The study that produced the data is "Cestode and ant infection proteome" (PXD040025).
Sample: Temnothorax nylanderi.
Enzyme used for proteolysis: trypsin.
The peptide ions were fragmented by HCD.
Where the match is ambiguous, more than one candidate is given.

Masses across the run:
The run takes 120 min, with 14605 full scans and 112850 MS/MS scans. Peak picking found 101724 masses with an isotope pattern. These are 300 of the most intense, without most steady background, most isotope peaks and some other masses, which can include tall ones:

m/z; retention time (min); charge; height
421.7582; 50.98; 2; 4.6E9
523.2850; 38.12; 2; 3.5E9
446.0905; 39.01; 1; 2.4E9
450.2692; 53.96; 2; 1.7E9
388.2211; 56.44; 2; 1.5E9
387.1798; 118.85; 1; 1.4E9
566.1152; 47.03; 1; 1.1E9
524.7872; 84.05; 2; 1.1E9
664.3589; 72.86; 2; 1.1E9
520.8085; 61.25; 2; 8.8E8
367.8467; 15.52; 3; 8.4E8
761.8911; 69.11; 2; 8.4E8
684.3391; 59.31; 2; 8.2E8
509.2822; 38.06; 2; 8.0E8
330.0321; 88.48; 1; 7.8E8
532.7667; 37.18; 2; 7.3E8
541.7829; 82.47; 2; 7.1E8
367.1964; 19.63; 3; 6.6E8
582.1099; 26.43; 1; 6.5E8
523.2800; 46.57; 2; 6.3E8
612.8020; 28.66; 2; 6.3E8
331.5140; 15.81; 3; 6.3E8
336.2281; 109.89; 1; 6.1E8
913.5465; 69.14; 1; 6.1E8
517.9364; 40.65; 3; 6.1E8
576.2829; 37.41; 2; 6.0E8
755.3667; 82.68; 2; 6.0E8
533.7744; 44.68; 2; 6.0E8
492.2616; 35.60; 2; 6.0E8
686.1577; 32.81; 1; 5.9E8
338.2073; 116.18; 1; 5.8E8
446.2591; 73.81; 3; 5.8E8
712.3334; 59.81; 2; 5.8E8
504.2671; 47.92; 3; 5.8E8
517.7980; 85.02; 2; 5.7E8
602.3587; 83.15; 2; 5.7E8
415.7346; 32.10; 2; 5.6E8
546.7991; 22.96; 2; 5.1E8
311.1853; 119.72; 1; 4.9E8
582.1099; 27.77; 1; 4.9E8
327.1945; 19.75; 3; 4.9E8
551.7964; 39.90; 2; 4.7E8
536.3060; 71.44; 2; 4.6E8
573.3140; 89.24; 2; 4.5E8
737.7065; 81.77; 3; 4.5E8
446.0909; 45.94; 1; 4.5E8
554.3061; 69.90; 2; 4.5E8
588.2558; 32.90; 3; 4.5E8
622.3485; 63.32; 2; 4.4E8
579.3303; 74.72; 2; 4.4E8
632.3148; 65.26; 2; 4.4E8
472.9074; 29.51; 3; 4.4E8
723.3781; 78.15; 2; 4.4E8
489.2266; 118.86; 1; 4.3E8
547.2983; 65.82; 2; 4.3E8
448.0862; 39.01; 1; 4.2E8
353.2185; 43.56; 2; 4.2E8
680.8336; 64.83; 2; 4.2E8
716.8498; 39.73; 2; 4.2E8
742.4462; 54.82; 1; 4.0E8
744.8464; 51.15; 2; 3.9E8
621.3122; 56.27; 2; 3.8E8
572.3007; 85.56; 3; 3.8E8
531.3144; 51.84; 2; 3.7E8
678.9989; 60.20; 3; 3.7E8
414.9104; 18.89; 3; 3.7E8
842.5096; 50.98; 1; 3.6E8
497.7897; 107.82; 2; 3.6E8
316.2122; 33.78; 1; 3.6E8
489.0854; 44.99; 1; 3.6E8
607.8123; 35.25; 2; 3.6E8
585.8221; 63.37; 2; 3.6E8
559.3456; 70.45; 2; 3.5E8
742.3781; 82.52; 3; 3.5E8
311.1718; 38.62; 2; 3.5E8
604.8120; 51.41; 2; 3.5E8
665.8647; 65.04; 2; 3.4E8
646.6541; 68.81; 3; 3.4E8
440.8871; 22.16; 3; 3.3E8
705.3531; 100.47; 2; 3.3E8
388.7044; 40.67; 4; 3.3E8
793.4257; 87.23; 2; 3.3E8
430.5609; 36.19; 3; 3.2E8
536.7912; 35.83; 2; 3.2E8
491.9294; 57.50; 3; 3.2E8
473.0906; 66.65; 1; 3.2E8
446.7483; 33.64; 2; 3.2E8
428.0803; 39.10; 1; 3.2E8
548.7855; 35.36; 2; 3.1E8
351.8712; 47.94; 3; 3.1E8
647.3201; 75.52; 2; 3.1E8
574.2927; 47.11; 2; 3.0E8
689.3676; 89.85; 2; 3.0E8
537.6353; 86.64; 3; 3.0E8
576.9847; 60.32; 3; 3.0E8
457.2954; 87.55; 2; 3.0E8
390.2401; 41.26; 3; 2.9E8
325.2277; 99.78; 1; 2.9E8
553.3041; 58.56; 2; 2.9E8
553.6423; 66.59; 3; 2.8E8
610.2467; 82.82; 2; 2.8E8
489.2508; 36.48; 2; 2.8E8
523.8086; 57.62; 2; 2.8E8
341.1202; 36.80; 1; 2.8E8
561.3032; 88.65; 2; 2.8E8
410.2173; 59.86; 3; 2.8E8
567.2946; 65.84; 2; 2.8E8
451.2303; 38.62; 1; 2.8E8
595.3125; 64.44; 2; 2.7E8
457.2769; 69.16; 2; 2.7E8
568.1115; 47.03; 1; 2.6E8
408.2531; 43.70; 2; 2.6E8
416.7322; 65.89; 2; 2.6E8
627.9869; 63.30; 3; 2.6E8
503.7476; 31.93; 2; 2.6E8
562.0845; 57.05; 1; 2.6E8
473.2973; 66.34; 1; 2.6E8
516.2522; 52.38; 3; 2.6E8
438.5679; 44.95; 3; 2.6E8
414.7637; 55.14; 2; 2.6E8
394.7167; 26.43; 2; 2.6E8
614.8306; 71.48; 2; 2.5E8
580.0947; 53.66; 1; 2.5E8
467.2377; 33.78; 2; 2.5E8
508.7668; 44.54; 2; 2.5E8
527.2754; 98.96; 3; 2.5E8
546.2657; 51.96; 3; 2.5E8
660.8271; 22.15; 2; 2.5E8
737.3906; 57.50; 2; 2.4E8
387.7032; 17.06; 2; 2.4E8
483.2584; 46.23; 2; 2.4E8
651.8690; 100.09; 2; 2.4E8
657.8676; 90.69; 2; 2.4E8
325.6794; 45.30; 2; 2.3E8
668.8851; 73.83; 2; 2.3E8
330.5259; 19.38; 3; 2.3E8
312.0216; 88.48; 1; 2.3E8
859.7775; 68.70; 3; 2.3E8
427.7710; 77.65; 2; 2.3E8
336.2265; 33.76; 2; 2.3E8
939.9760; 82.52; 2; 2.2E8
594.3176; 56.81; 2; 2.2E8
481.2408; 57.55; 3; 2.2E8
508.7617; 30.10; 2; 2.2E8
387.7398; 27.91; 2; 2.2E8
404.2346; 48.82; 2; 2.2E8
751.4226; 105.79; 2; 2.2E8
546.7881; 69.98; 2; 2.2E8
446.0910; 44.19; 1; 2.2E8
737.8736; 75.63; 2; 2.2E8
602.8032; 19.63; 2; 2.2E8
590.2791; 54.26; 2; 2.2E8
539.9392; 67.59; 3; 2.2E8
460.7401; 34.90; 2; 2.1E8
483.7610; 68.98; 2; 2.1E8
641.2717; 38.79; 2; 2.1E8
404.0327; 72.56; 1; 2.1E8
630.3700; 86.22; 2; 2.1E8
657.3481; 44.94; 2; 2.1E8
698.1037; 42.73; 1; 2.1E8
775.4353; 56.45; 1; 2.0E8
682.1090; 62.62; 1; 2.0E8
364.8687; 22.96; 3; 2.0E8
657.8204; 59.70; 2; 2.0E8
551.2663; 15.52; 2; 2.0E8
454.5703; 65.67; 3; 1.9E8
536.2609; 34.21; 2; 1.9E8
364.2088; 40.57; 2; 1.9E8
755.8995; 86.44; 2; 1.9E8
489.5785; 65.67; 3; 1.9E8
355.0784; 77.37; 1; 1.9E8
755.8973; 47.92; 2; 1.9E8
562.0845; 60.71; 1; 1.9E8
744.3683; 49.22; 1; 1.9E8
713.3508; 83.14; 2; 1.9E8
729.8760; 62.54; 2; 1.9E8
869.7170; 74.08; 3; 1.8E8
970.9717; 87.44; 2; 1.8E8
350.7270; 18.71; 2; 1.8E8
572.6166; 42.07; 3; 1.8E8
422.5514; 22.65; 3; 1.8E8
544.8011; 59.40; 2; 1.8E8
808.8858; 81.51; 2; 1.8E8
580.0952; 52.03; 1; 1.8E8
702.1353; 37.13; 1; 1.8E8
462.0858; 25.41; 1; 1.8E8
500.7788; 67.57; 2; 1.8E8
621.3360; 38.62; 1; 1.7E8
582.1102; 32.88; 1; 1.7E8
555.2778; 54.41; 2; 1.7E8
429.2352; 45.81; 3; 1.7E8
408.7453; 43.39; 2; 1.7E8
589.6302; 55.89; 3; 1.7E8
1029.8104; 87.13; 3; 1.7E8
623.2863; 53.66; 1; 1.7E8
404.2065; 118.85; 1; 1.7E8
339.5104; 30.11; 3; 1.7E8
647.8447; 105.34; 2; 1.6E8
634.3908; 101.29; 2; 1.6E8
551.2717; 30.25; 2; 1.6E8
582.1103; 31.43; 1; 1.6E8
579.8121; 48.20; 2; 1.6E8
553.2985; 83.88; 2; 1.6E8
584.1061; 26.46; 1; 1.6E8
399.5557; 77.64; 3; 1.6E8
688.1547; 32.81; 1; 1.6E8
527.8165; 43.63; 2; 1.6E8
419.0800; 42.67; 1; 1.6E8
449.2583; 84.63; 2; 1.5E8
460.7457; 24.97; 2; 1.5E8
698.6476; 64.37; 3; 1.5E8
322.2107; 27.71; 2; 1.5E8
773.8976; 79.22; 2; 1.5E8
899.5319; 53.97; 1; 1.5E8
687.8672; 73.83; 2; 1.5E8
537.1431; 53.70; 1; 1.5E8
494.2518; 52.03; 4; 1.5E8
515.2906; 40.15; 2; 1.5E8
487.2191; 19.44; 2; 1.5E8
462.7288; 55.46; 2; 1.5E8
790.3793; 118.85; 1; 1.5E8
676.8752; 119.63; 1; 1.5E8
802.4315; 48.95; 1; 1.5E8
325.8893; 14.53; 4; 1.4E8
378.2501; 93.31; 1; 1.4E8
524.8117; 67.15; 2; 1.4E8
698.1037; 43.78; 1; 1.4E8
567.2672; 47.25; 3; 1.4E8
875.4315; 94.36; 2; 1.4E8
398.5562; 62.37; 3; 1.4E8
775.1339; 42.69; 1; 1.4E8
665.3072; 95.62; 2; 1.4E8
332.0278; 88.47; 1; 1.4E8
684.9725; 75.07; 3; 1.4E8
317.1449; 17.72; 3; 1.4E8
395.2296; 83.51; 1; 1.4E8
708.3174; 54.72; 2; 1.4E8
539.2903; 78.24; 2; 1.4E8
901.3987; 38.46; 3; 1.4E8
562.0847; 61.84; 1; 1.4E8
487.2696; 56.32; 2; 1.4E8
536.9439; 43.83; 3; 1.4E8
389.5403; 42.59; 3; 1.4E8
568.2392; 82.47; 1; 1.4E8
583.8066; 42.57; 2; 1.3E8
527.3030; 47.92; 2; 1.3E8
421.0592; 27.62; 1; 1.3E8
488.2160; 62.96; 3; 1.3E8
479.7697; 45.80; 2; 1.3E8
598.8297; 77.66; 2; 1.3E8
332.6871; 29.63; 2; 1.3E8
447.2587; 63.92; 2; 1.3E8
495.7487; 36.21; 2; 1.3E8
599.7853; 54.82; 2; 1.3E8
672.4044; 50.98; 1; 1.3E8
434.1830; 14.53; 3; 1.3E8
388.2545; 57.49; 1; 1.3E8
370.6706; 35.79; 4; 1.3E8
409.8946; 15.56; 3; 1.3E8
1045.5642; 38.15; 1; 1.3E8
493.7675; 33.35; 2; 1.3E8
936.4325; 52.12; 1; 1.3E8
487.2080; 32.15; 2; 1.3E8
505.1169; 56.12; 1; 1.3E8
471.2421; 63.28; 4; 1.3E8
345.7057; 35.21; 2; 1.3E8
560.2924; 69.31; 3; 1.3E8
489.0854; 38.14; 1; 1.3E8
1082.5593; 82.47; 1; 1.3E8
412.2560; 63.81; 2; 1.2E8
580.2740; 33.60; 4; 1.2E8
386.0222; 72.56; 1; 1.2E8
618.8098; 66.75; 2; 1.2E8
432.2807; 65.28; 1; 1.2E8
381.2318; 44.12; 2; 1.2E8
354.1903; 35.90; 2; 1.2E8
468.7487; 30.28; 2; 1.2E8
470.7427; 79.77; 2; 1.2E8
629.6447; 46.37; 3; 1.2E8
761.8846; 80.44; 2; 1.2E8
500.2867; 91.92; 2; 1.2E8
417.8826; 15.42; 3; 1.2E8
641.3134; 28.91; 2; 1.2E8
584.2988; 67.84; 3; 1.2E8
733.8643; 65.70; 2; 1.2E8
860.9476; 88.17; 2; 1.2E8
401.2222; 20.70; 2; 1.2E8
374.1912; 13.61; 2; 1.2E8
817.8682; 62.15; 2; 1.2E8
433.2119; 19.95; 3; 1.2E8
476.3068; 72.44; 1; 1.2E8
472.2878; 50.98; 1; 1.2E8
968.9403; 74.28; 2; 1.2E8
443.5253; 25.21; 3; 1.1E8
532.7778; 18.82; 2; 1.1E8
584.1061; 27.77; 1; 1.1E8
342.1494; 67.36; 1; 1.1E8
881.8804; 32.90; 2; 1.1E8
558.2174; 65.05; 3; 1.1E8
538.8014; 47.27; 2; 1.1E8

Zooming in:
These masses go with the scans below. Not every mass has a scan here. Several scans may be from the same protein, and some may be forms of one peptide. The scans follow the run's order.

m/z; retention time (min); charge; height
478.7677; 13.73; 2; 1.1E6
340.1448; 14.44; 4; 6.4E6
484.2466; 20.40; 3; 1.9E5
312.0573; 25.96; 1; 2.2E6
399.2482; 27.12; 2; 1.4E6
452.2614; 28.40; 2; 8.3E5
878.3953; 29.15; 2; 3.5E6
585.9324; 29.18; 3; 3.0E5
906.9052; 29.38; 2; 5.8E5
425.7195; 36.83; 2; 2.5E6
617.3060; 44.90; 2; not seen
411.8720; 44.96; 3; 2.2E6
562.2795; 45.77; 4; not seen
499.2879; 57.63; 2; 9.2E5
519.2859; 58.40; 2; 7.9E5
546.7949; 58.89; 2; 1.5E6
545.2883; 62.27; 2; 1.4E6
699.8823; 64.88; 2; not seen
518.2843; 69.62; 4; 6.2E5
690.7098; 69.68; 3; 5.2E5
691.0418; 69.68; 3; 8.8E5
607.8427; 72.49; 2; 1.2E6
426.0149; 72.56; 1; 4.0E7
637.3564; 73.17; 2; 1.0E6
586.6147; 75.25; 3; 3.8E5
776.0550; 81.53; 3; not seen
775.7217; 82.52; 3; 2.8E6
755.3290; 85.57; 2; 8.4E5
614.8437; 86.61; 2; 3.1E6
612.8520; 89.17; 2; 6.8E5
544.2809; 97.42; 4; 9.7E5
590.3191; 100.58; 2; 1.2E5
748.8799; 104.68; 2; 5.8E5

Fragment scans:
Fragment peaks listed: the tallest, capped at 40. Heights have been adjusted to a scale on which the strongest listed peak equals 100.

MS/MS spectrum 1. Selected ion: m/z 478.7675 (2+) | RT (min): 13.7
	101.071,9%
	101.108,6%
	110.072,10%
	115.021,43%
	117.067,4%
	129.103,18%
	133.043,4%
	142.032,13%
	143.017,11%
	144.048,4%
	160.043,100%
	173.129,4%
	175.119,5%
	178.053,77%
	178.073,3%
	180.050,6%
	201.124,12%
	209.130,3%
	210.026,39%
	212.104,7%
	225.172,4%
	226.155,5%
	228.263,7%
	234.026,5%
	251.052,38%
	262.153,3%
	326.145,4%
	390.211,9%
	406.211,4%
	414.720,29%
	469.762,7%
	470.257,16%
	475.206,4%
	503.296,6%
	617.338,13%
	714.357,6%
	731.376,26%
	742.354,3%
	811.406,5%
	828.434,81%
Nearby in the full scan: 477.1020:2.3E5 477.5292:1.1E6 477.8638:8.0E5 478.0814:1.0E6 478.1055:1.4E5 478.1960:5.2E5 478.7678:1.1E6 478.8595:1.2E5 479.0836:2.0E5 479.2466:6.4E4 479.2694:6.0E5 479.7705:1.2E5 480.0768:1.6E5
Top candidate: KPNNIQSR (0.99)
From: Nuclear pore complex protein DDB_G0274915-like (LOC112459381, A0A6J1QES9, Temnothorax curvispinosus)
Marked peaks: y1 at 175.119; y2 at 262.153; y3 at 390.211; y4 at 503.296; y5 at 617.338; y6 at 731.376; y7 at 828.434; y7^2 at 414.720; b2 at 226.155; y6-NH3 at 714.357; y7-NH3 at 811.406; y7-NH3^2 at 406.211; b2-NH3 at 209.130; a1 at 101.108; p-H2O^2 at 469.762; p-NH3^2 at 470.257; int(PNN) at 326.145; immonium Q at 101.071

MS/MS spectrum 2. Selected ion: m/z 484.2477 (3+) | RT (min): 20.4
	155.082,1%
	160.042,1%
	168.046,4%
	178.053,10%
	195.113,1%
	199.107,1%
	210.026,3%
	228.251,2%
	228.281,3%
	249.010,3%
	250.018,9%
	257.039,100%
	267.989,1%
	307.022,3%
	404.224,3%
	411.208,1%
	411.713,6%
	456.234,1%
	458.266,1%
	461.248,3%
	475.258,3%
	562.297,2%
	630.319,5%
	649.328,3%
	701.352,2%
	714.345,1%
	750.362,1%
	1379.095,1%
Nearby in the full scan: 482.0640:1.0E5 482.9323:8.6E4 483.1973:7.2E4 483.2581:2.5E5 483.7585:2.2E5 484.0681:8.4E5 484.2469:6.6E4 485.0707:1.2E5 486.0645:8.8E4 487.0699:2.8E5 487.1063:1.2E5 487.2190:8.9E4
Top candidate: RTTVGDATSSAAASR (0.90)
From: Phosphatidate cytidylyltransferase (LOC112453989, A0A6J1PMF9, Temnothorax curvispinosus)
Marked peaks: y4 at 404.224; y5 at 475.258; y6 at 562.297; y7 at 649.328; y8 at 750.362; y9^2 at 411.208; b4 at 458.266; b6 at 630.319; b7 at 701.352

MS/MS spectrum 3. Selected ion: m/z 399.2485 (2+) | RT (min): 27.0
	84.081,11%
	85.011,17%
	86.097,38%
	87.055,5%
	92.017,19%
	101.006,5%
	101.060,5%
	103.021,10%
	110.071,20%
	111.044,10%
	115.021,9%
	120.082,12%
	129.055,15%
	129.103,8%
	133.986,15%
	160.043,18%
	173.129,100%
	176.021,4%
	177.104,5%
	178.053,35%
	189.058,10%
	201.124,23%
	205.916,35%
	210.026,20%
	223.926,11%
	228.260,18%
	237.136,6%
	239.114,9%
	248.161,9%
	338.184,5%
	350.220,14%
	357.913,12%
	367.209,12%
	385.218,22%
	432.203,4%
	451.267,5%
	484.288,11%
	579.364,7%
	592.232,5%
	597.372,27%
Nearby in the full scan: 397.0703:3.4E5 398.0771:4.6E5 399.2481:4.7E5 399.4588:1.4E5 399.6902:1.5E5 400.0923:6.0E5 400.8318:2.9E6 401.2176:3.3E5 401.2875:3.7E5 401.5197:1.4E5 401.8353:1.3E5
Top candidate: SLLVHTK (0.90)
From: 60S ribosomal protein L3 (DBV15_02496, A0A4S2KSE4, Temnothorax longispinosus)
Marked peaks: y2 at 248.161; y3 at 385.218; y4 at 484.288; y5 at 597.372; b2 at 201.124; y1-H2O at 129.103; y3-H2O at 367.209; y5-H2O at 579.364; a2 at 173.129; int(VH) at 237.136; int(HT) at 239.114; int(VHT) at 338.184; int(LVH) at 350.220; int(LVHT) at 451.267; immonium K-NH3 at 84.081; immonium L/I at 86.097; immonium H at 110.071

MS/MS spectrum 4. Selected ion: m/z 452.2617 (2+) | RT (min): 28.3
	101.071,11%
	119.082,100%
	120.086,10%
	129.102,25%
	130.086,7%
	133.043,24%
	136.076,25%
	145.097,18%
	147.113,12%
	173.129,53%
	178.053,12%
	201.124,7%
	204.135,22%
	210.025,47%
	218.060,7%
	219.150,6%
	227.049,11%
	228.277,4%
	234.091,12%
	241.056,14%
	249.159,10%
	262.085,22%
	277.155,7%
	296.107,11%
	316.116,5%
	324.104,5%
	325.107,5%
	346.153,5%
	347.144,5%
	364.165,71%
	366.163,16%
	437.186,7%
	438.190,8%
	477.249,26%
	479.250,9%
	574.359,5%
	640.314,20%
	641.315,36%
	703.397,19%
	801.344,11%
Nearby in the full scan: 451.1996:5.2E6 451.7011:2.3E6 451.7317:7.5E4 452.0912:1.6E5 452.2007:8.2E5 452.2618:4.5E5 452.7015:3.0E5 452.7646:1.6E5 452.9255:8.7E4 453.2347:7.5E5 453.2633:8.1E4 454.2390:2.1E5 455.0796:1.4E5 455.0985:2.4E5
Top candidate: SIEADLKK (0.45)
From: 60S ribosomal protein L3 (DBV15_02496, A0A4S2KSE4, Temnothorax longispinosus), if the peptide is right
Marked peaks: y1 at 147.113; y5 at 574.359; y6 at 703.397; b2 at 201.124; y1-H2O at 129.102; y1-NH3 at 130.086; a2 at 173.129

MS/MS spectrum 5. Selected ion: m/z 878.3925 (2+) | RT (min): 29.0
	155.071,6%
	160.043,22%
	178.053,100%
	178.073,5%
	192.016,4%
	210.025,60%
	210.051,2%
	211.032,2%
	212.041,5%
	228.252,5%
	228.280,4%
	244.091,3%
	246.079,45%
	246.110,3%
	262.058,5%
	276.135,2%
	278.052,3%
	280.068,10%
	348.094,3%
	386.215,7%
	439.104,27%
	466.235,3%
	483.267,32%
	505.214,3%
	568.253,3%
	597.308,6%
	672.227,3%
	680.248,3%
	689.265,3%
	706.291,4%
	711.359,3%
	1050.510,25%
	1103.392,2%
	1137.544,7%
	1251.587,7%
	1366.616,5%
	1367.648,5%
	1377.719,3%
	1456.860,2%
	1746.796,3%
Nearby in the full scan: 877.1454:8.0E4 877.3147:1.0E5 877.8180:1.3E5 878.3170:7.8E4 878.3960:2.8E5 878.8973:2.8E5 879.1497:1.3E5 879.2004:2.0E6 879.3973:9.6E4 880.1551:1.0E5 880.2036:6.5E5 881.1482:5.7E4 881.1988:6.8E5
Top candidate: GGFQDNSPNQNNPPNR (0.99)
From: Nuclear pore complex protein DDB_G0274915-like (LOC112459381, A0A6J1QES9, Temnothorax curvispinosus)
Marked peaks: y3 at 386.215; y4 at 483.267; y5 at 597.308; y6 at 711.359; y9 at 1050.510; y10 at 1137.544; y11 at 1251.587; y12 at 1366.616; b5 at 505.214; b7 at 706.291; y4-NH3 at 466.235; b7-NH3 at 689.265; int(PNQNN) at 568.253

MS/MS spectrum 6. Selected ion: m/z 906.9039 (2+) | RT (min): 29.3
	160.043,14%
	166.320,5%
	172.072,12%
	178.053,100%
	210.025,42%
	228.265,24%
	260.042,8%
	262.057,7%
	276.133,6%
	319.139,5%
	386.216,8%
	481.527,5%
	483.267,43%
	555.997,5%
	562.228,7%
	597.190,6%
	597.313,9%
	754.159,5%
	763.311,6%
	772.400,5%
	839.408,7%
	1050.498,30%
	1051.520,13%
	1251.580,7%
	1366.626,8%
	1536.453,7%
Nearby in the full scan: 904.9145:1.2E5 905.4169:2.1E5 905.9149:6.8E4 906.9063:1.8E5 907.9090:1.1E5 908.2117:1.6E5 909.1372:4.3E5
Compared with scan 5, the neutral mass is about 57.02 Da heavier. Recurring here: that scan's y3, y4, y5, y9, y11 and y12. Moved by the same mass: scan 5's b5 to 562.228, b7 to 763.311.
Top candidate: (cam)-GGFQDNSPNQNNPPNR (0.75)
From: Nuclear pore complex protein DDB_G0274915-like (LOC112459381, A0A6J1QES9, Temnothorax curvispinosus), if the peptide is right
Marked peaks: y3 at 386.216; y4 at 483.267; y5 at 597.313; y7 at 839.408; y9 at 1050.498; y11 at 1251.580; y12 at 1366.626; b2 at 172.072; b3 at 319.139; b5 at 562.228; b7 at 763.311

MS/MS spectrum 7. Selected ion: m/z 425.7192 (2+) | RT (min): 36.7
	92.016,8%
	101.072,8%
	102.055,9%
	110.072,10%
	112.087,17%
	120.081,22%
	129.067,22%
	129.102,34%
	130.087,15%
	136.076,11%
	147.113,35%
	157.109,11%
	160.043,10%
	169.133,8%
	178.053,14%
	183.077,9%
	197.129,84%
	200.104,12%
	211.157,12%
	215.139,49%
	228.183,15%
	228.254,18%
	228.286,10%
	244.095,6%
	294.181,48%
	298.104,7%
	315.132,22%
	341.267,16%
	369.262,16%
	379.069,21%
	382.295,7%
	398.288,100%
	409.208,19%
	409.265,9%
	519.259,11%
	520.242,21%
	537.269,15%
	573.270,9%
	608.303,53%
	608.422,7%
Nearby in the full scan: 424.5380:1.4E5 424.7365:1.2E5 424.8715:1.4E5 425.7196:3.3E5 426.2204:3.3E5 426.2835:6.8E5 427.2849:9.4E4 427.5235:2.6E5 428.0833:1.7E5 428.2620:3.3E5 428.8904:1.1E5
Top candidate: EIAQDFK (0.95)
From: 60S ribosomal protein L3 (DBV15_02496, A0A4S2KSE4, Temnothorax longispinosus)
Marked peaks: y1 at 147.113; y2 at 294.181; y3 at 409.208; y4 at 537.269; y5 at 608.303; y1-H2O at 129.102; y1-NH3 at 130.087; y4-H2O at 519.259; y4-NH3 at 520.242; a1 at 102.055; a2 at 215.139; int(AQD) at 315.132; immonium Q at 101.072; immonium F at 120.081

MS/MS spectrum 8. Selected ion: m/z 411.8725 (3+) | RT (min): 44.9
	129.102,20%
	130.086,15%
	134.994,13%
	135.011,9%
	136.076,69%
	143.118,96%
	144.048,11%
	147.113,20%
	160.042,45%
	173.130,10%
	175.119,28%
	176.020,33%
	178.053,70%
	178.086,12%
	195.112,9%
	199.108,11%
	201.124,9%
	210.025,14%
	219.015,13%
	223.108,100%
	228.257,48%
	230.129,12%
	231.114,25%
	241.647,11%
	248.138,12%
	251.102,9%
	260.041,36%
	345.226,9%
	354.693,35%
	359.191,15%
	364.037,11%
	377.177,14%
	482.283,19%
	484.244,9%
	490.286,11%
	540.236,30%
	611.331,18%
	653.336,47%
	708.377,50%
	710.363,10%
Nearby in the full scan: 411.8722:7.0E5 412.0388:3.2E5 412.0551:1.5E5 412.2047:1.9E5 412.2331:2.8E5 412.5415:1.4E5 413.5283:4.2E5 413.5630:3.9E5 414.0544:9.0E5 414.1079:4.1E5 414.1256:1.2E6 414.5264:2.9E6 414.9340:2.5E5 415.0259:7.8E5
Top candidate: SYQFPEHVAR (0.99)
From: Protein yellow-like (LOC112464557, A0A6J1R2R6, Temnothorax curvispinosus)
Marked peaks: y1 at 175.119; y3 at 345.226; y4 at 482.283; y4^2 at 241.647; y5 at 611.331; y6 at 708.377; y6^2 at 354.693; b2 at 251.102; a2 at 223.108; immonium Y at 136.076

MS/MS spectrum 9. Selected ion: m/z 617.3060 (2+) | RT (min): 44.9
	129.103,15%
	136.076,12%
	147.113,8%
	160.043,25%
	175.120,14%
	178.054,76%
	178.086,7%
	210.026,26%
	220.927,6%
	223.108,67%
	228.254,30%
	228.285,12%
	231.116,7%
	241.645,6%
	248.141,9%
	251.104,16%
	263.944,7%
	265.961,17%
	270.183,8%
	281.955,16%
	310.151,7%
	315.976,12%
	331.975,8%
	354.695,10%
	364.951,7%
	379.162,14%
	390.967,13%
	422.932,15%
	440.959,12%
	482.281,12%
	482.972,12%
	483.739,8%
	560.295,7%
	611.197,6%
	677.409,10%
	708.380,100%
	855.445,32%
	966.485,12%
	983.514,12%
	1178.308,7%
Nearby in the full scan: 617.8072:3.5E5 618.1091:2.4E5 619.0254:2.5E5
Same neutral mass as scan 8, at another charge and at about the same time. The peaks in common include that scan's b2, y1, y4, y6 and y6^2.
Top candidate: SYQFPEHVAR (0.99)
From: Protein yellow-like (LOC112464557, A0A6J1R2R6, Temnothorax curvispinosus)
Marked peaks: y1 at 175.120; y4 at 482.281; y6 at 708.380; y6^2 at 354.695; y7 at 855.445; y8 at 983.514; b2 at 251.104; b3 at 379.162; y8-NH3 at 966.485; y8-NH3^2 at 483.739; a2 at 223.108; immonium Y at 136.076

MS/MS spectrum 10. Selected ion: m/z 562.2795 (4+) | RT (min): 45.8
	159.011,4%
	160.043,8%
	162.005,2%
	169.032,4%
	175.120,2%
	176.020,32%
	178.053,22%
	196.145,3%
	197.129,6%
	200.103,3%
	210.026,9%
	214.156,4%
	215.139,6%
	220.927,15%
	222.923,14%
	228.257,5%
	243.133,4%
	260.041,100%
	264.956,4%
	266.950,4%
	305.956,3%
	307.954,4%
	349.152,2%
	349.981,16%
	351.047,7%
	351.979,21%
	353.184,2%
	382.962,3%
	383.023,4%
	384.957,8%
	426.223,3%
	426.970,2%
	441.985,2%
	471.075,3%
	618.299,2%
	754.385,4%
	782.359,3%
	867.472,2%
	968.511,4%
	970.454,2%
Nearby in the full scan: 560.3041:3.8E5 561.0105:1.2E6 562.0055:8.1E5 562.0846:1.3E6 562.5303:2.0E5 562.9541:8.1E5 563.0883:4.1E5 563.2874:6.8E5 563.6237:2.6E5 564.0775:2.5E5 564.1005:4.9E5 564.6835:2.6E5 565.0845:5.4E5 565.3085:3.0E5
Top candidate: QIQAQIEAQHQANMDLHNR with an M+1 precursor (0.85)
From: Nuclear pore complex protein DDB_G0274915-like (LOC112459381, A0A6J1QES9, Temnothorax curvispinosus)
Marked peaks: y1 at 175.120; y3 at 426.223; y8 at 970.454; y13^2 at 782.359; b3-NH3 at 353.184; a2 at 214.156

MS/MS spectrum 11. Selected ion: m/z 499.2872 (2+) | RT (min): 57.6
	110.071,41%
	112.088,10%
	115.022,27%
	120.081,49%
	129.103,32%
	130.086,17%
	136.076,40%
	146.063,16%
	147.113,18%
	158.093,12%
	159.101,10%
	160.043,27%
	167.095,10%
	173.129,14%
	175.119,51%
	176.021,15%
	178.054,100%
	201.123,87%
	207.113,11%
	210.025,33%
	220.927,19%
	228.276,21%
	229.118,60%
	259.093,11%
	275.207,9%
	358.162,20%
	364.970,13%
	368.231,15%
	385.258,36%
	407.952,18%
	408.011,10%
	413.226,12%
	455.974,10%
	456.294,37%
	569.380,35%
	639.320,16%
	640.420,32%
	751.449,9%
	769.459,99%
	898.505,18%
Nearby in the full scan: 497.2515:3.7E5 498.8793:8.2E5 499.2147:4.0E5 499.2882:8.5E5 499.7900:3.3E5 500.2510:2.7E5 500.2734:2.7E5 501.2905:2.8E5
Top candidate: VEEALAPLR (0.99)
From: Glycine--tRNA ligase (LOC112467713, A0A6J1RBT3, Temnothorax curvispinosus)
Marked peaks: y1 at 175.119; y3 at 385.258; y4 at 456.294; y5 at 569.380; y6 at 640.420; y7 at 769.459; y8 at 898.505; b2 at 229.118; b3 at 358.162; y1-NH3 at 158.093; y3-NH3 at 368.231; y7-H2O at 751.449; a2 at 201.123; int(EE) at 259.093; immonium R-NH3 at 112.088

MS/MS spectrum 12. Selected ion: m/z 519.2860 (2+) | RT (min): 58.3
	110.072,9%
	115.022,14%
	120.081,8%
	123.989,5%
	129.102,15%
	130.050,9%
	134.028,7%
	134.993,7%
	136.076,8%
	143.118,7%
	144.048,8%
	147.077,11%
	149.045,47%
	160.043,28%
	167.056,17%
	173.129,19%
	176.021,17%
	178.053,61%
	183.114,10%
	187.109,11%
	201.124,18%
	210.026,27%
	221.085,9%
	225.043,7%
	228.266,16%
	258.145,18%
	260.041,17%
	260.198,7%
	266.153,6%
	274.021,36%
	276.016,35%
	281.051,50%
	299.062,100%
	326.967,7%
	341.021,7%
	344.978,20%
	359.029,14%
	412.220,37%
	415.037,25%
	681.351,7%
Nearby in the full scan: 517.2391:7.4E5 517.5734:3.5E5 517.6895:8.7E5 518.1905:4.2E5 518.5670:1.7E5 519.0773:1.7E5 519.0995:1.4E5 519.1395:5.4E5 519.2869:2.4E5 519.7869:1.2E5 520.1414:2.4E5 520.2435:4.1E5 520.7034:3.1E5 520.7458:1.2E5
Top candidate: TVGVPTAPPAQ (0.99)
From: 60S ribosomal protein L3 (DBV15_02496, A0A4S2KSE4, Temnothorax longispinosus)
Marked peaks: y1 at 147.077; y4 at 412.220; y7 at 681.351; b2 at 201.124; b3 at 258.145; y1-NH3 at 130.050; b2-H2O at 183.114; a2 at 173.129

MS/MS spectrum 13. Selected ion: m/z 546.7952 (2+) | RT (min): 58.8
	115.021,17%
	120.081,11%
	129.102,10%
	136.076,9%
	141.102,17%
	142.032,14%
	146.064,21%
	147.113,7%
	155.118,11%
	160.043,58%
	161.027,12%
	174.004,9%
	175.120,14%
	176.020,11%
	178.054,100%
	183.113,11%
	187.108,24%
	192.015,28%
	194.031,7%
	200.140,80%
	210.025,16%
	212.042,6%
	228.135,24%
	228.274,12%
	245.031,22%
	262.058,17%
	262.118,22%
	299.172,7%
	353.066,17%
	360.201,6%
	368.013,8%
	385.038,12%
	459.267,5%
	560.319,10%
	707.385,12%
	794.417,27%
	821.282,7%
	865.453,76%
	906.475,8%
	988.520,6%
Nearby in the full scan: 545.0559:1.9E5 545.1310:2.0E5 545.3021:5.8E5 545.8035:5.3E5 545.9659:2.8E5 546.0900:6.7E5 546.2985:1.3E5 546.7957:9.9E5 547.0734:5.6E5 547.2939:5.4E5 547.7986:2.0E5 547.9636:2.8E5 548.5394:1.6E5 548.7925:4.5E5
Top candidate: NIASFTVGQR (0.99)
From: Protein yellow-like (LOC112464557, A0A6J1R2R6, Temnothorax curvispinosus)
Marked peaks: y1 at 175.120; y3 at 360.201; y4 at 459.267; y5 at 560.319; y6 at 707.385; y7 at 794.417; y8 at 865.453; b2 at 228.135; b3 at 299.172; a2 at 200.140; immonium F at 120.081

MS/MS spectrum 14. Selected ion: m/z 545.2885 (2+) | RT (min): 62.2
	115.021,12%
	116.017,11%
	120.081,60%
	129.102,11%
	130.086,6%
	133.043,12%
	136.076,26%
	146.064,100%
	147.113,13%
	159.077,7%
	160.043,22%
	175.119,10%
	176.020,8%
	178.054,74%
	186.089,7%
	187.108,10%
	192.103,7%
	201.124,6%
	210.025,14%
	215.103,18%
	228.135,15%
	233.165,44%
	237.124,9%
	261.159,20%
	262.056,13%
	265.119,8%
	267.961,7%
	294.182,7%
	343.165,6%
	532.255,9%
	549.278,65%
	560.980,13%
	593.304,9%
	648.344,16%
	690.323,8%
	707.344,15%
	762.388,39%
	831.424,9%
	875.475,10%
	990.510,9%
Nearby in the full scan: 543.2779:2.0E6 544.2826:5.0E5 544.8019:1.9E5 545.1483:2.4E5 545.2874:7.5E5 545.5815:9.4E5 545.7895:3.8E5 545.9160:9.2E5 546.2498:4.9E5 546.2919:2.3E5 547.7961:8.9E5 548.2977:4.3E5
Top candidate: VDINVPNYR (0.99)
From: Protein yellow-like (LOC112464557, A0A6J1R2R6, Temnothorax curvispinosus)
Marked peaks: y1 at 175.119; y4 at 549.278; y5 at 648.344; y6 at 762.388; y7 at 875.475; y8 at 990.510; b2 at 215.103; y4-NH3 at 532.255; a2 at 187.108; immonium Y at 136.076

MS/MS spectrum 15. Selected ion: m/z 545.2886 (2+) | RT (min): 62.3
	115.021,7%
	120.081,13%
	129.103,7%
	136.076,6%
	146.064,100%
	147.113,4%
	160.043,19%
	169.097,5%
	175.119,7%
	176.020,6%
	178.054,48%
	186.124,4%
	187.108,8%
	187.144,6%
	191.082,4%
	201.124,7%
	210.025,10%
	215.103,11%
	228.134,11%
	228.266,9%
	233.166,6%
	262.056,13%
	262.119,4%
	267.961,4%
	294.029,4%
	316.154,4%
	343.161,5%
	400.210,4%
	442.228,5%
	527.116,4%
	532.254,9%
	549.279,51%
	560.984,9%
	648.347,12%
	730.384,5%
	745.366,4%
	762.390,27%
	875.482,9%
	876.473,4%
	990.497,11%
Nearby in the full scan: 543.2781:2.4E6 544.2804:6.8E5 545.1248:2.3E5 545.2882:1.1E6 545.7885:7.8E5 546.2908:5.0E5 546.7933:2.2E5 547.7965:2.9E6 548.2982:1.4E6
Same precursor as scan 14 and at about the same time. Shared peaks include that scan's b2, y1, y4, y5, y6, y7 and y8.
Top candidate: VDINVPNYR (0.99)
From: Protein yellow-like (LOC112464557, A0A6J1R2R6, Temnothorax curvispinosus)
Marked peaks: y1 at 175.119; y4 at 549.279; y5 at 648.347; y6 at 762.390; y7 at 875.482; y8 at 990.497; b2 at 215.103; b4 at 442.228; y4-NH3 at 532.254; y6-NH3 at 745.366; a2 at 187.108; int(DIN) at 343.161; immonium Y at 136.076

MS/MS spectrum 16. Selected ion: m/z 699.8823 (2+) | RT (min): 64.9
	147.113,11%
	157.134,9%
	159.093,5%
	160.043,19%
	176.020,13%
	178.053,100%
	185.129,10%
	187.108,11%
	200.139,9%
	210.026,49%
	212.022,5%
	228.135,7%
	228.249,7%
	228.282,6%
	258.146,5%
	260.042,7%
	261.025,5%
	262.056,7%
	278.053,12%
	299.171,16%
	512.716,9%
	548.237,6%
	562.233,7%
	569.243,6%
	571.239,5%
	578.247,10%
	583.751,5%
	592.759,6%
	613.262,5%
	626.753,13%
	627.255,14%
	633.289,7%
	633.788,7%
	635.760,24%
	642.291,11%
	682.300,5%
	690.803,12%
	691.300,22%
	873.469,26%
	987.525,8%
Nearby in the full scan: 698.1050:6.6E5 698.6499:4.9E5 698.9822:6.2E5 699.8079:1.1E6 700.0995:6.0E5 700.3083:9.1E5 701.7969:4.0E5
Top candidate: ALNLNPTNATIEK (0.90)
From: Myosin light chain alkali (LOC112467921, A0A6J1RIU6, Temnothorax curvispinosus)
Marked peaks: y1 at 147.113; y8 at 873.469; b2 at 185.129; b3 at 299.171; y2-H2O at 258.146; a2 at 157.134

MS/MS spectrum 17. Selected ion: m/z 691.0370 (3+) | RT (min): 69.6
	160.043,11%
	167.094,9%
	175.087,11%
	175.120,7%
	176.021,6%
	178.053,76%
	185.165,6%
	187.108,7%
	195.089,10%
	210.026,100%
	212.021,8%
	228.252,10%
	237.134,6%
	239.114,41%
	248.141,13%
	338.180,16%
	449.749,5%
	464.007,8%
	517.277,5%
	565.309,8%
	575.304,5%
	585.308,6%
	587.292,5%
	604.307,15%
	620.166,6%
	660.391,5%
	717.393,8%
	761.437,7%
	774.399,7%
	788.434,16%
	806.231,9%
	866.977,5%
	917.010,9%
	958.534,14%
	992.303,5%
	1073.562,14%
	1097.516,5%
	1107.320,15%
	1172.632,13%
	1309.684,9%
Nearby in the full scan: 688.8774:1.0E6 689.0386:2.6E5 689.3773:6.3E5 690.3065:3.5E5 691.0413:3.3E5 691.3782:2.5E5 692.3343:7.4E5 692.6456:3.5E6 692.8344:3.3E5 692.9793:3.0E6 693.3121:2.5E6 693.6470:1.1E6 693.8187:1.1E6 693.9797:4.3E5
Top candidate: THVINPVHVDGIALSPASSR with an M+1 precursor (0.90)
From: Protein yellow-like (LOC112464557, A0A6J1R2R6, Temnothorax curvispinosus)
Marked peaks: y1 at 175.120; y5 at 517.277; y6 at 604.307; y7 at 717.393; y8 at 788.434; y10 at 958.534; y11 at 1073.562; y12 at 1172.632; y13 at 1309.684; y17^2 at 866.977; b2 at 239.114; b3 at 338.180; b5 at 565.309; b7 at 761.437; b8^2 at 449.749; b11^2 at 585.308

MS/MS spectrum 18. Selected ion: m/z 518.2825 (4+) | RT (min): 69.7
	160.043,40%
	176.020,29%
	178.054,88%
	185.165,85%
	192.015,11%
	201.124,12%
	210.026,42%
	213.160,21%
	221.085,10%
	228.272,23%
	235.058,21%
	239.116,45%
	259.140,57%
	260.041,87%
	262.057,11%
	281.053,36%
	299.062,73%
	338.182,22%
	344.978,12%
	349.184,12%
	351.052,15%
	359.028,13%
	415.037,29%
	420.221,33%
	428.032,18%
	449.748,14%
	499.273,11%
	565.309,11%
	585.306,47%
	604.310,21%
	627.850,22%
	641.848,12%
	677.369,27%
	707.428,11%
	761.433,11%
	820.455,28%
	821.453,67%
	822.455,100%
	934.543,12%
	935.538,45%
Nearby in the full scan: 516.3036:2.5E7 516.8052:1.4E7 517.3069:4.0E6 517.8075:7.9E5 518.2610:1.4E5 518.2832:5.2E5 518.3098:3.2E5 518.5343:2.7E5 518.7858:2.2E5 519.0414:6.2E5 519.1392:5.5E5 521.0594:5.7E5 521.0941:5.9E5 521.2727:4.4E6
Top candidate: THVINPVHVDGIALSPASSR (0.99)
From: Protein yellow-like (LOC112464557, A0A6J1R2R6, Temnothorax curvispinosus)
Marked peaks: y3 at 349.184; y4 at 420.221; y5^2 at 259.140; y6 at 604.310; b2 at 239.116; b3 at 338.182; b5 at 565.309; b7 at 761.433; b8^2 at 449.748; b11^2 at 585.306; b12^2 at 641.848; b13^2 at 677.369

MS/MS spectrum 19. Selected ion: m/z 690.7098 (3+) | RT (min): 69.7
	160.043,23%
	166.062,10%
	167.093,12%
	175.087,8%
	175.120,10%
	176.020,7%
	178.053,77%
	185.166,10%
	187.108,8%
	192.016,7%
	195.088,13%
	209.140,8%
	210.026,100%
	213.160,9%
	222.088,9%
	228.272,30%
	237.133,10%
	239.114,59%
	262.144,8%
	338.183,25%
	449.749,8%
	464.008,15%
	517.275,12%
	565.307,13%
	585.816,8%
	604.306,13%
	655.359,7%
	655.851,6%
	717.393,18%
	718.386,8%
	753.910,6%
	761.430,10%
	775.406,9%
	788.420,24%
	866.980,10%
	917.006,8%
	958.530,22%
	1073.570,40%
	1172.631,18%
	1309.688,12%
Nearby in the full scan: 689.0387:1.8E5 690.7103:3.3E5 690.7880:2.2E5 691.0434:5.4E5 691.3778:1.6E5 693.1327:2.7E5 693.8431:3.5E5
The same neutral mass as scan 18, in a different charge state and at about the same time. Shared peaks include that scan's b2, b3, b5, b7, b8^2 and y6.
Top candidate: THVINPVHVDGIALSPASSR (0.99)
From: Protein yellow-like (LOC112464557, A0A6J1R2R6, Temnothorax curvispinosus)
Marked peaks: y1 at 175.120; y5 at 517.275; y6 at 604.306; y7 at 717.393; y8 at 788.420; y10 at 958.530; y11 at 1073.570; y12 at 1172.631; y13 at 1309.688; y13^2 at 655.359; y17^2 at 866.980; b2 at 239.114; b3 at 338.183; b5 at 565.307; b7 at 761.430; b8^2 at 449.749; int(VI-CO) at 185.166; int(HV-CO) at 209.140; int(VI) at 213.160; int(HV) at 237.133

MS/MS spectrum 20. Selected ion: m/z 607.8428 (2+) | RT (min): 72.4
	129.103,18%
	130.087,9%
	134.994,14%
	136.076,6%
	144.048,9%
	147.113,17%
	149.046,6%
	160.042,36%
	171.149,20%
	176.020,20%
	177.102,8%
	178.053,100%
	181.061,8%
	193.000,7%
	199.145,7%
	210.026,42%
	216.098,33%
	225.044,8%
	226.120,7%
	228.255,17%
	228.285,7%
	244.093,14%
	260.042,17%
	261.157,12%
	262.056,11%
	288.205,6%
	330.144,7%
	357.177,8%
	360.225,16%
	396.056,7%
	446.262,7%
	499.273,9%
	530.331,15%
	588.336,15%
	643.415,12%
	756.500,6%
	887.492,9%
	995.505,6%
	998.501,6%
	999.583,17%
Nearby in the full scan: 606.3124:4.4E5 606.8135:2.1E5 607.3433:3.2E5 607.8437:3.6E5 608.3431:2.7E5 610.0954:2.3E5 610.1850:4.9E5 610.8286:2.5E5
Top candidate: VVQDALAALGEK with an M+1 precursor (0.80)
From: Glycine--tRNA ligase (LOC112467713, A0A6J1RBT3, Temnothorax curvispinosus), if the peptide is right
Marked peaks: y1 at 147.113; y4 at 446.262; y6 at 588.336; y9 at 887.492; b2 at 199.145; y1-H2O at 129.103; y1-NH3 at 130.087; y10-H2O^2 at 499.273; a2 at 171.149

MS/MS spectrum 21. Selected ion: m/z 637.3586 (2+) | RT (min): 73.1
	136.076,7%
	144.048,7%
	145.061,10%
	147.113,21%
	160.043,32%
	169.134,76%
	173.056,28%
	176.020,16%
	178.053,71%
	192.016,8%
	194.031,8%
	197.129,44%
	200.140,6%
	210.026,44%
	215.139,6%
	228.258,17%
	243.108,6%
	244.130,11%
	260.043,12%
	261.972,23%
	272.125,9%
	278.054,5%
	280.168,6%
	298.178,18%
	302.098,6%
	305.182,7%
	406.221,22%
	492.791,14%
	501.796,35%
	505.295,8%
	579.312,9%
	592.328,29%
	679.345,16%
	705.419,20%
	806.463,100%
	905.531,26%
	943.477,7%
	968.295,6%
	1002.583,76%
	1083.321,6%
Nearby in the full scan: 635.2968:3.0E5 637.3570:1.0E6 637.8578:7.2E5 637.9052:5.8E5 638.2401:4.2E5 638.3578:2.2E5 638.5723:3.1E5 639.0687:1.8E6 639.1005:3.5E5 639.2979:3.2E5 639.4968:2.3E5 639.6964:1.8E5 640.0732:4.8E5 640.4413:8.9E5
Top candidate: DGVPVTLSVTSAK (0.90)
From: Protein yellow-like (LOC112464557, A0A6J1R2R6, Temnothorax curvispinosus)
Marked peaks: y1 at 147.113; y3 at 305.182; y5 at 505.295; y6 at 592.328; y7 at 705.419; y8 at 806.463; y9 at 905.531; y10 at 1002.583; y10^2 at 501.796; b2 at 173.056; b3 at 272.125; y2-H2O at 200.140; y10-H2O^2 at 492.791; a2 at 145.061; a3 at 244.130; int(VP-CO) at 169.134; int(VP) at 197.129; int(TL) at 215.139; int(PVT-H2O) at 280.168; int(PVT) at 298.178

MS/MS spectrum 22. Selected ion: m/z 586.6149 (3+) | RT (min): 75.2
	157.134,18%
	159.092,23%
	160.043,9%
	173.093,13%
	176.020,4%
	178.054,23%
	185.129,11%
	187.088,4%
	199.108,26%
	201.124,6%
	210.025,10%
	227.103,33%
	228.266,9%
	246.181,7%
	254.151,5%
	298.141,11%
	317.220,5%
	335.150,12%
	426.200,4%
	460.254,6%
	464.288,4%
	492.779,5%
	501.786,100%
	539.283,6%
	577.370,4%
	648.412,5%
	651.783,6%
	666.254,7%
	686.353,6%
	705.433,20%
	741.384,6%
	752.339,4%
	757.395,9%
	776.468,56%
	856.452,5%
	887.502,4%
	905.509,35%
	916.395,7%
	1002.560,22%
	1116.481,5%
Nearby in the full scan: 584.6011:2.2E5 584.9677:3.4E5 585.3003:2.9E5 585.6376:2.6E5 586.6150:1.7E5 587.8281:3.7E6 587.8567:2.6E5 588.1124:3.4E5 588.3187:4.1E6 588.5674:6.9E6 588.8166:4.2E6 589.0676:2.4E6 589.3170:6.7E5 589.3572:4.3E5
Top candidate: ALATVWAEHLSEDC(cam)R (0.90)
From: a variant or close relative of 60S ribosomal protein L3 (DBV15_02496, A0A4S2KSE4, Temnothorax longispinosus)
Marked peaks: y2 at 335.150; y5 at 666.254; y7 at 916.395; y9 at 1116.481; y10^2 at 651.783; b2 at 185.129; a2 at 157.134; immonium W at 159.092

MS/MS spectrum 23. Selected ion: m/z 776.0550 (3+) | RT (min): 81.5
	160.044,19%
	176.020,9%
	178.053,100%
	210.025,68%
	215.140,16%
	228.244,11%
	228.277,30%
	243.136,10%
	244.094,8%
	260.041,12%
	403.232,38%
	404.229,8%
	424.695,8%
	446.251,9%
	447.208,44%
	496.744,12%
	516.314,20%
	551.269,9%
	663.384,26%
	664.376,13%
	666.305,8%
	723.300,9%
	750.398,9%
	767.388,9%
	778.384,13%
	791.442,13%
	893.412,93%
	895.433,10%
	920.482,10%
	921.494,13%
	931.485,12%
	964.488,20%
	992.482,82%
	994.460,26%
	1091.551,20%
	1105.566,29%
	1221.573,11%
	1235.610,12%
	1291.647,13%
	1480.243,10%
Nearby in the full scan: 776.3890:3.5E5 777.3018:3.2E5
Top candidate: no reliable match

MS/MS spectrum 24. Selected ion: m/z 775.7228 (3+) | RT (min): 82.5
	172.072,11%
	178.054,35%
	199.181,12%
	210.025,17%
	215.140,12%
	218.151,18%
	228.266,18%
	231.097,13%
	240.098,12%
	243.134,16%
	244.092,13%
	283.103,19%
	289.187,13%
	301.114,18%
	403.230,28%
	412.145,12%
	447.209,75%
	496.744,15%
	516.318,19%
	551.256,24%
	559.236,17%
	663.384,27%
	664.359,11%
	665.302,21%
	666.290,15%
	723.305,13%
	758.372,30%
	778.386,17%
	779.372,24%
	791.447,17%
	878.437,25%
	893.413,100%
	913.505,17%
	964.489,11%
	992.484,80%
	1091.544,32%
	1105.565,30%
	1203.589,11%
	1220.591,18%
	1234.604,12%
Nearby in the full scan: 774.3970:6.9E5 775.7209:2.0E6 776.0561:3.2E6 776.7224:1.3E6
Top candidate: DMGAKYLNVLDVDSRLDC(cam)LK (0.55)
From: Uncharacterized protein LOC112464143 isoform X1 (LOC112464143, A0A6J1R1R7, Temnothorax curvispinosus), if the peptide is right
Marked peaks: b6 at 666.290; b7 at 779.372; b8 at 893.413; b8^2 at 447.209; b9 at 992.484; b9^2 at 496.744; b10 at 1105.565; b11 at 1220.591; a9 at 964.489

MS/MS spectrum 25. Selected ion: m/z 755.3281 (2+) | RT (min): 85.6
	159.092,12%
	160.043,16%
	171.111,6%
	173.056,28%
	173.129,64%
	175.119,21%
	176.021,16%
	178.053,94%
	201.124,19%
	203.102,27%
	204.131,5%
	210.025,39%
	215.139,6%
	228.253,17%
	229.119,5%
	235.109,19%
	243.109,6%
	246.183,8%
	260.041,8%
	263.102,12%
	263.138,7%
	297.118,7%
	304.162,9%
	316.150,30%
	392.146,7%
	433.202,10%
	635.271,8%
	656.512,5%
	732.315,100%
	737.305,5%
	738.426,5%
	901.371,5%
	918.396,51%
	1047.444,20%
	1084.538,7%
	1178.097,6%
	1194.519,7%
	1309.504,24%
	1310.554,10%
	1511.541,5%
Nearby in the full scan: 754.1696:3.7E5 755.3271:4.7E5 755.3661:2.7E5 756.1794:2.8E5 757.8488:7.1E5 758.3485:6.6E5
Top candidate: SIDFEWPSDEER (0.99)
From: Protein yellow-like (LOC112464557, A0A6J1R2R6, Temnothorax curvispinosus)
Marked peaks: y1 at 175.119; y2 at 304.162; y3 at 433.202; y5 at 635.271; y6 at 732.315; y7 at 918.396; y8 at 1047.444; y9 at 1194.519; b2 at 201.124; b3 at 316.150; y7-NH3 at 901.371; a2 at 173.129; int(ID) at 229.119; int(DF-CO) at 235.109; int(DF) at 263.102; int(DFE) at 392.146; immonium W at 159.092

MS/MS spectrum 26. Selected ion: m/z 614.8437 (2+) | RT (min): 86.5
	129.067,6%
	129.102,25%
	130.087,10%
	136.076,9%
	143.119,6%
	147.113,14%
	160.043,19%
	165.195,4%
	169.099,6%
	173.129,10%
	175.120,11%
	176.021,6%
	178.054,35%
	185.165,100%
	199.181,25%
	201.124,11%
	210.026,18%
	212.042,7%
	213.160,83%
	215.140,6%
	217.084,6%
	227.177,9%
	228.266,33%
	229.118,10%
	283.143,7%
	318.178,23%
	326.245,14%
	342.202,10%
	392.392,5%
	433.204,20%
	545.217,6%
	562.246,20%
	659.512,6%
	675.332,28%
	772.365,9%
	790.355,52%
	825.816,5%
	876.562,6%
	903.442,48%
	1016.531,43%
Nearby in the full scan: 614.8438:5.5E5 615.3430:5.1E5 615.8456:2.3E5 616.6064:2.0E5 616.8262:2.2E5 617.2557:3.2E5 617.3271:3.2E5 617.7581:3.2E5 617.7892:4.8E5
Top candidate: LVILDLEN(deam)NGK (0.90); alternatively LVILDLENN(deam)GK (0.10)
From: Protein yellow-like (LOC112464557, A0A6J1R2R6, Temnothorax curvispinosus)
Marked peaks for the first candidate: y1 at 147.113; y3 at 318.178; y4 at 433.204; y5 at 562.246; y6 at 675.332; y7 at 790.355; y8 at 903.442; y9 at 1016.531; b2 at 213.160; b3 at 326.245; y1-H2O at 129.102; y1-NH3 at 130.087; y5-NH3 at 545.217; a2 at 185.165; int(IL-CO) at 199.181; int(LD-CO) at 201.124; int(IL) at 227.177; int(LD) at 229.118; int(ILD) at 342.202

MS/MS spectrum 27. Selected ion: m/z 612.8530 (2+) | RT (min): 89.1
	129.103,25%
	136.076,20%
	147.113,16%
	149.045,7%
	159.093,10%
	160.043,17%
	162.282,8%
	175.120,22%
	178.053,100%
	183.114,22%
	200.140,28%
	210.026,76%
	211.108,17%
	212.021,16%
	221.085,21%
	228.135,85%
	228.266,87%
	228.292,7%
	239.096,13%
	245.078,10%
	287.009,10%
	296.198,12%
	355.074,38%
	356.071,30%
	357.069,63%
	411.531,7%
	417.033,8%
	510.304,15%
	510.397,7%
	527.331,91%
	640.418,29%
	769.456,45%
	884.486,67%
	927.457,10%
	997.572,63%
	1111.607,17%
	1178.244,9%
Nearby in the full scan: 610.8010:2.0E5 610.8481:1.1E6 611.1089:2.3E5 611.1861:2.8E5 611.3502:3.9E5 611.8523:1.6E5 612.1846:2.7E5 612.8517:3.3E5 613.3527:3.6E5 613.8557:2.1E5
Top candidate: INLDELPGVVR (0.99)
From: Glycine--tRNA ligase (LOC112467713, A0A6J1RBT3, Temnothorax curvispinosus)
Marked peaks: y1 at 175.120; y5 at 527.331; y6 at 640.418; y7 at 769.456; y8 at 884.486; y9 at 997.572; y10 at 1111.607; b2 at 228.135; y5-NH3 at 510.304; b2-NH3 at 211.108; a2 at 200.140; int(DE) at 245.078

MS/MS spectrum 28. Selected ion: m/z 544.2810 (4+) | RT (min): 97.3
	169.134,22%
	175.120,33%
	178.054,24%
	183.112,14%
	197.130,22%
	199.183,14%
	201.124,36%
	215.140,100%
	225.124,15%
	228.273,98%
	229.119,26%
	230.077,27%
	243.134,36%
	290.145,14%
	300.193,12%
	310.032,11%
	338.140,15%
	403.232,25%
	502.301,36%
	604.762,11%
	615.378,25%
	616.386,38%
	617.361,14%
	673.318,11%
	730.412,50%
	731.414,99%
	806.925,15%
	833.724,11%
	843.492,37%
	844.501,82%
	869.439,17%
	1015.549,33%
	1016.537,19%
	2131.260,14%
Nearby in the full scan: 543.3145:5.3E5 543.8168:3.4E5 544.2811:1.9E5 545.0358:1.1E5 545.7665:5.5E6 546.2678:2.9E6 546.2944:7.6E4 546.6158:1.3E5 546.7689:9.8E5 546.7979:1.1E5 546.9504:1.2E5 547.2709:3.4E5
Top candidate: not identified

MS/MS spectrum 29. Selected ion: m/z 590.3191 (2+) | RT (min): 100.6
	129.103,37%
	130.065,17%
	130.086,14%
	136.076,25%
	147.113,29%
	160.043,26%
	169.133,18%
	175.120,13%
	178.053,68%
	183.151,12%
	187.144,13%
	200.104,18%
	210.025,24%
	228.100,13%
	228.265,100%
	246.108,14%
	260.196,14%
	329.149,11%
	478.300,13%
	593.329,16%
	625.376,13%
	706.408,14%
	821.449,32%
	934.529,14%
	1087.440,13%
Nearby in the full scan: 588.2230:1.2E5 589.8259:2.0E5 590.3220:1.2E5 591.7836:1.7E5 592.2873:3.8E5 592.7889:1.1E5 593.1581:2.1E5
Top candidate: SGTLDLDAFLK (0.99)
From: Tumor susceptibility gene 101 protein (LOC112458071, A0A6J1Q771, Temnothorax curvispinosus)
Marked peaks: y1 at 147.113; y2 at 260.196; y4 at 478.300; y5 at 593.329; y6 at 706.408; y7 at 821.449; y8 at 934.529; b3 at 246.108; y1-H2O at 129.103; y1-NH3 at 130.086; b3-H2O at 228.100

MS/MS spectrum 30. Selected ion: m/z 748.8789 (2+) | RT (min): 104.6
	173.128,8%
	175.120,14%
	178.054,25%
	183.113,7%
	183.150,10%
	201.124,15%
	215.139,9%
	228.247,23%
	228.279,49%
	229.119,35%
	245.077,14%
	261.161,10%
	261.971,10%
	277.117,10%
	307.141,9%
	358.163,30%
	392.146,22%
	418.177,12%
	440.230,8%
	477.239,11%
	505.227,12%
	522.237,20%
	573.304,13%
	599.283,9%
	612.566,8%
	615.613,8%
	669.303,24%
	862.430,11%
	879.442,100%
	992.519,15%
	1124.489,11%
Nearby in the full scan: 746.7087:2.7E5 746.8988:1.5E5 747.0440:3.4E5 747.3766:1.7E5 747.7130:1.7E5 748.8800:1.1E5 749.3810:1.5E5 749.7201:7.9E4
Top candidate: LDEFLPIFSQC(cam)K (0.99)
From: Myosin light chain alkali (LOC112467921, A0A6J1RIU6, Temnothorax curvispinosus)
Marked peaks: y2 at 307.141; y4 at 522.237; y5 at 669.303; y7 at 879.442; y7^2 at 440.230; y8 at 992.519; b2 at 229.119; b3 at 358.163; b4 at 505.227; y3-NH3 at 418.177; a2 at 201.124; a4 at 477.239; int(DE) at 245.077; int(FL) at 261.161; int(EF) at 277.117; int(DEF) at 392.146; int(PIFSQ) at 573.304

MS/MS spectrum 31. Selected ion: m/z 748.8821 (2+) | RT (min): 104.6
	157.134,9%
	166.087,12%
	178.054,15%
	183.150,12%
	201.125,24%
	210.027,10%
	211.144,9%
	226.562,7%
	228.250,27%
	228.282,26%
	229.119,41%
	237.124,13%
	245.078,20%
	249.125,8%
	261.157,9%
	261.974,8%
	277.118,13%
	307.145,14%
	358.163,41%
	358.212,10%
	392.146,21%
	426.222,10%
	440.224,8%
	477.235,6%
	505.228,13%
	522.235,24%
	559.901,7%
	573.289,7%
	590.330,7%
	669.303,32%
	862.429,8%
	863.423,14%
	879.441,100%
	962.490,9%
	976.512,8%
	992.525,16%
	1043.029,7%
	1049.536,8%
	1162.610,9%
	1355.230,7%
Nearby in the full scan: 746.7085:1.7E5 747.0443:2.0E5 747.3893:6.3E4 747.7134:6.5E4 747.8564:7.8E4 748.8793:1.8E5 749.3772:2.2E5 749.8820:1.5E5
The same precursor as scan 30 and at about the same time. Shared peaks include scan 30's b3, b4, y2, y4, y5, y7, y7^2 and y8.
Top candidate: LDEFLPIFSQC(cam)K (0.90)
From: Myosin light chain alkali (LOC112467921, A0A6J1RIU6, Temnothorax curvispinosus)
Marked peaks: y2 at 307.145; y4 at 522.235; y5 at 669.303; y7 at 879.441; y7^2 at 440.224; y8 at 992.525; b2 at 229.119; b3 at 358.163; b4 at 505.228; a2 at 201.125; a4 at 477.235; int(LP-CO) at 183.150; int(LP) at 211.144; int(DE) at 245.078; int(EF-CO) at 249.125; int(EF) at 277.118; int(FLP) at 358.212; int(DEF) at 392.146

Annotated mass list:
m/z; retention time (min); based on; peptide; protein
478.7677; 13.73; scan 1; KPNNIQSR; Nuclear pore complex protein DDB_G0274915-like (A0A6J1QES9)
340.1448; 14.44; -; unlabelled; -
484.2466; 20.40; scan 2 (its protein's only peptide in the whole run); RTTVGDATSSAAASR; Phosphatidate cytidylyltransferase (A0A6J1PMF9) (rests on one peptide)
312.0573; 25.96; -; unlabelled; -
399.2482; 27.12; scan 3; SLLVHTK; 60S ribosomal protein L3 (A0A4S2KSE4)
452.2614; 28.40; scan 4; SIEADLKK (only a guess); 60S ribosomal protein L3 (A0A4S2KSE4), if the peptide is right
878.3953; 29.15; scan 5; GGFQDNSPNQNNPPNR; Nuclear pore complex protein DDB_G0274915-like (A0A6J1QES9)
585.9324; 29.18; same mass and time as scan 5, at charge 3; GGFQDNSPNQNNPPNR; Nuclear pore complex protein DDB_G0274915-like (A0A6J1QES9)
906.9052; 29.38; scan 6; (cam)-GGFQDNSPNQNNPPNR (uncertain); Nuclear pore complex protein DDB_G0274915-like (A0A6J1QES9), if the peptide is right
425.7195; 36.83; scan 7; EIAQDFK; 60S ribosomal protein L3 (A0A4S2KSE4)
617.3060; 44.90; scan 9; SYQFPEHVAR; Protein yellow-like (A0A6J1R2R6)
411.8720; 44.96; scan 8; SYQFPEHVAR; Protein yellow-like (A0A6J1R2R6)
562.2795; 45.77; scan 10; QIQAQIEAQHQANMDLHNR with an M+1 precursor; Nuclear pore complex protein DDB_G0274915-like (A0A6J1QES9)
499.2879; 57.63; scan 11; VEEALAPLR; Glycine--tRNA ligase (A0A6J1RBT3)
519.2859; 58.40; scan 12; TVGVPTAPPAQ; 60S ribosomal protein L3 (A0A4S2KSE4)
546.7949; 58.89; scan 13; NIASFTVGQR; Protein yellow-like (A0A6J1R2R6)
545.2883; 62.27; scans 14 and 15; VDINVPNYR; Protein yellow-like (A0A6J1R2R6)
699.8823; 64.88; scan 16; ALNLNPTNATIEK; Myosin light chain alkali (A0A6J1RIU6)
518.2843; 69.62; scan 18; THVINPVHVDGIALSPASSR; Protein yellow-like (A0A6J1R2R6)
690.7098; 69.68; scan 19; THVINPVHVDGIALSPASSR; Protein yellow-like (A0A6J1R2R6)
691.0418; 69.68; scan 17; THVINPVHVDGIALSPASSR with an M+1 precursor; Protein yellow-like (A0A6J1R2R6)
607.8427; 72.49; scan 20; VVQDALAALGEK with an M+1 precursor (uncertain); Glycine--tRNA ligase (A0A6J1RBT3), if the peptide is right
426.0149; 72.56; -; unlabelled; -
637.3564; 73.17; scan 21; DGVPVTLSVTSAK; Protein yellow-like (A0A6J1R2R6)
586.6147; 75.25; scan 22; ALATVWAEHLSEDC(cam)R; a variant or close relative of 60S ribosomal protein L3 (A0A4S2KSE4)
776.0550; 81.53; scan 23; unlabelled; -
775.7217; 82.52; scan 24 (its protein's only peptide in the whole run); DMGAKYLNVLDVDSRLDC(cam)LK (uncertain); Uncharacterized protein LOC112464143 isoform X1 (A0A6J1R1R7), if the peptide is right (rests on one peptide)
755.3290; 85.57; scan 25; SIDFEWPSDEER; Protein yellow-like (A0A6J1R2R6)
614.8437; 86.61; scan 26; LVILDLEN(deam)NGK (site uncertain); Protein yellow-like (A0A6J1R2R6)
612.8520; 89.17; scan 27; INLDELPGVVR; Glycine--tRNA ligase (A0A6J1RBT3)
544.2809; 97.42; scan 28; unlabelled; -
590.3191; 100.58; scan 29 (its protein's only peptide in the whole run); SGTLDLDAFLK; Tumor susceptibility gene 101 protein (A0A6J1Q771) (rests on one peptide)
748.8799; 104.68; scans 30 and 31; LDEFLPIFSQC(cam)K; Myosin light chain alkali (A0A6J1RIU6)

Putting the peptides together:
- Scans 1, 5 and 10: 3 peptides of Nuclear pore complex protein DDB_G0274915-like (LOC112459381, A0A6J1QES9, Temnothorax curvispinosus). These scans cover residues 178-185, 314-329 and 369-387 of its 493 residues. Scan 6 may belong here too.
- Scans 3, 7, 12 and 22: 4 peptides of 60S ribosomal protein L3 (DBV15_02496, A0A4S2KSE4, Temnothorax longispinosus) or of its close relatives. Scan 4 may belong here too.
- Scans 8, 9, 13, 14, 15, 17, 18, 19, 21, 25 and 26: 7 peptides of Protein yellow-like (LOC112464557, A0A6J1R2R6, Temnothorax curvispinosus). These scans cover residues 29-40, 75-87, 150-160, 164-173, 236-255, 326-335 and 373-381 of its 430 residues.
- Scans 11 and 27: 2 peptides of Glycine--tRNA ligase (LOC112467713, A0A6J1RBT3, Temnothorax curvispinosus). These scans cover residues 68-76 and 705-715 of its 742 residues. Scan 20 may belong here too.
- Scans 16, 30 and 31: 2 peptides of Myosin light chain alkali (LOC112467921, A0A6J1RIU6, Temnothorax curvispinosus). These scans cover residues 38-50 and 64-75 of its 152 residues.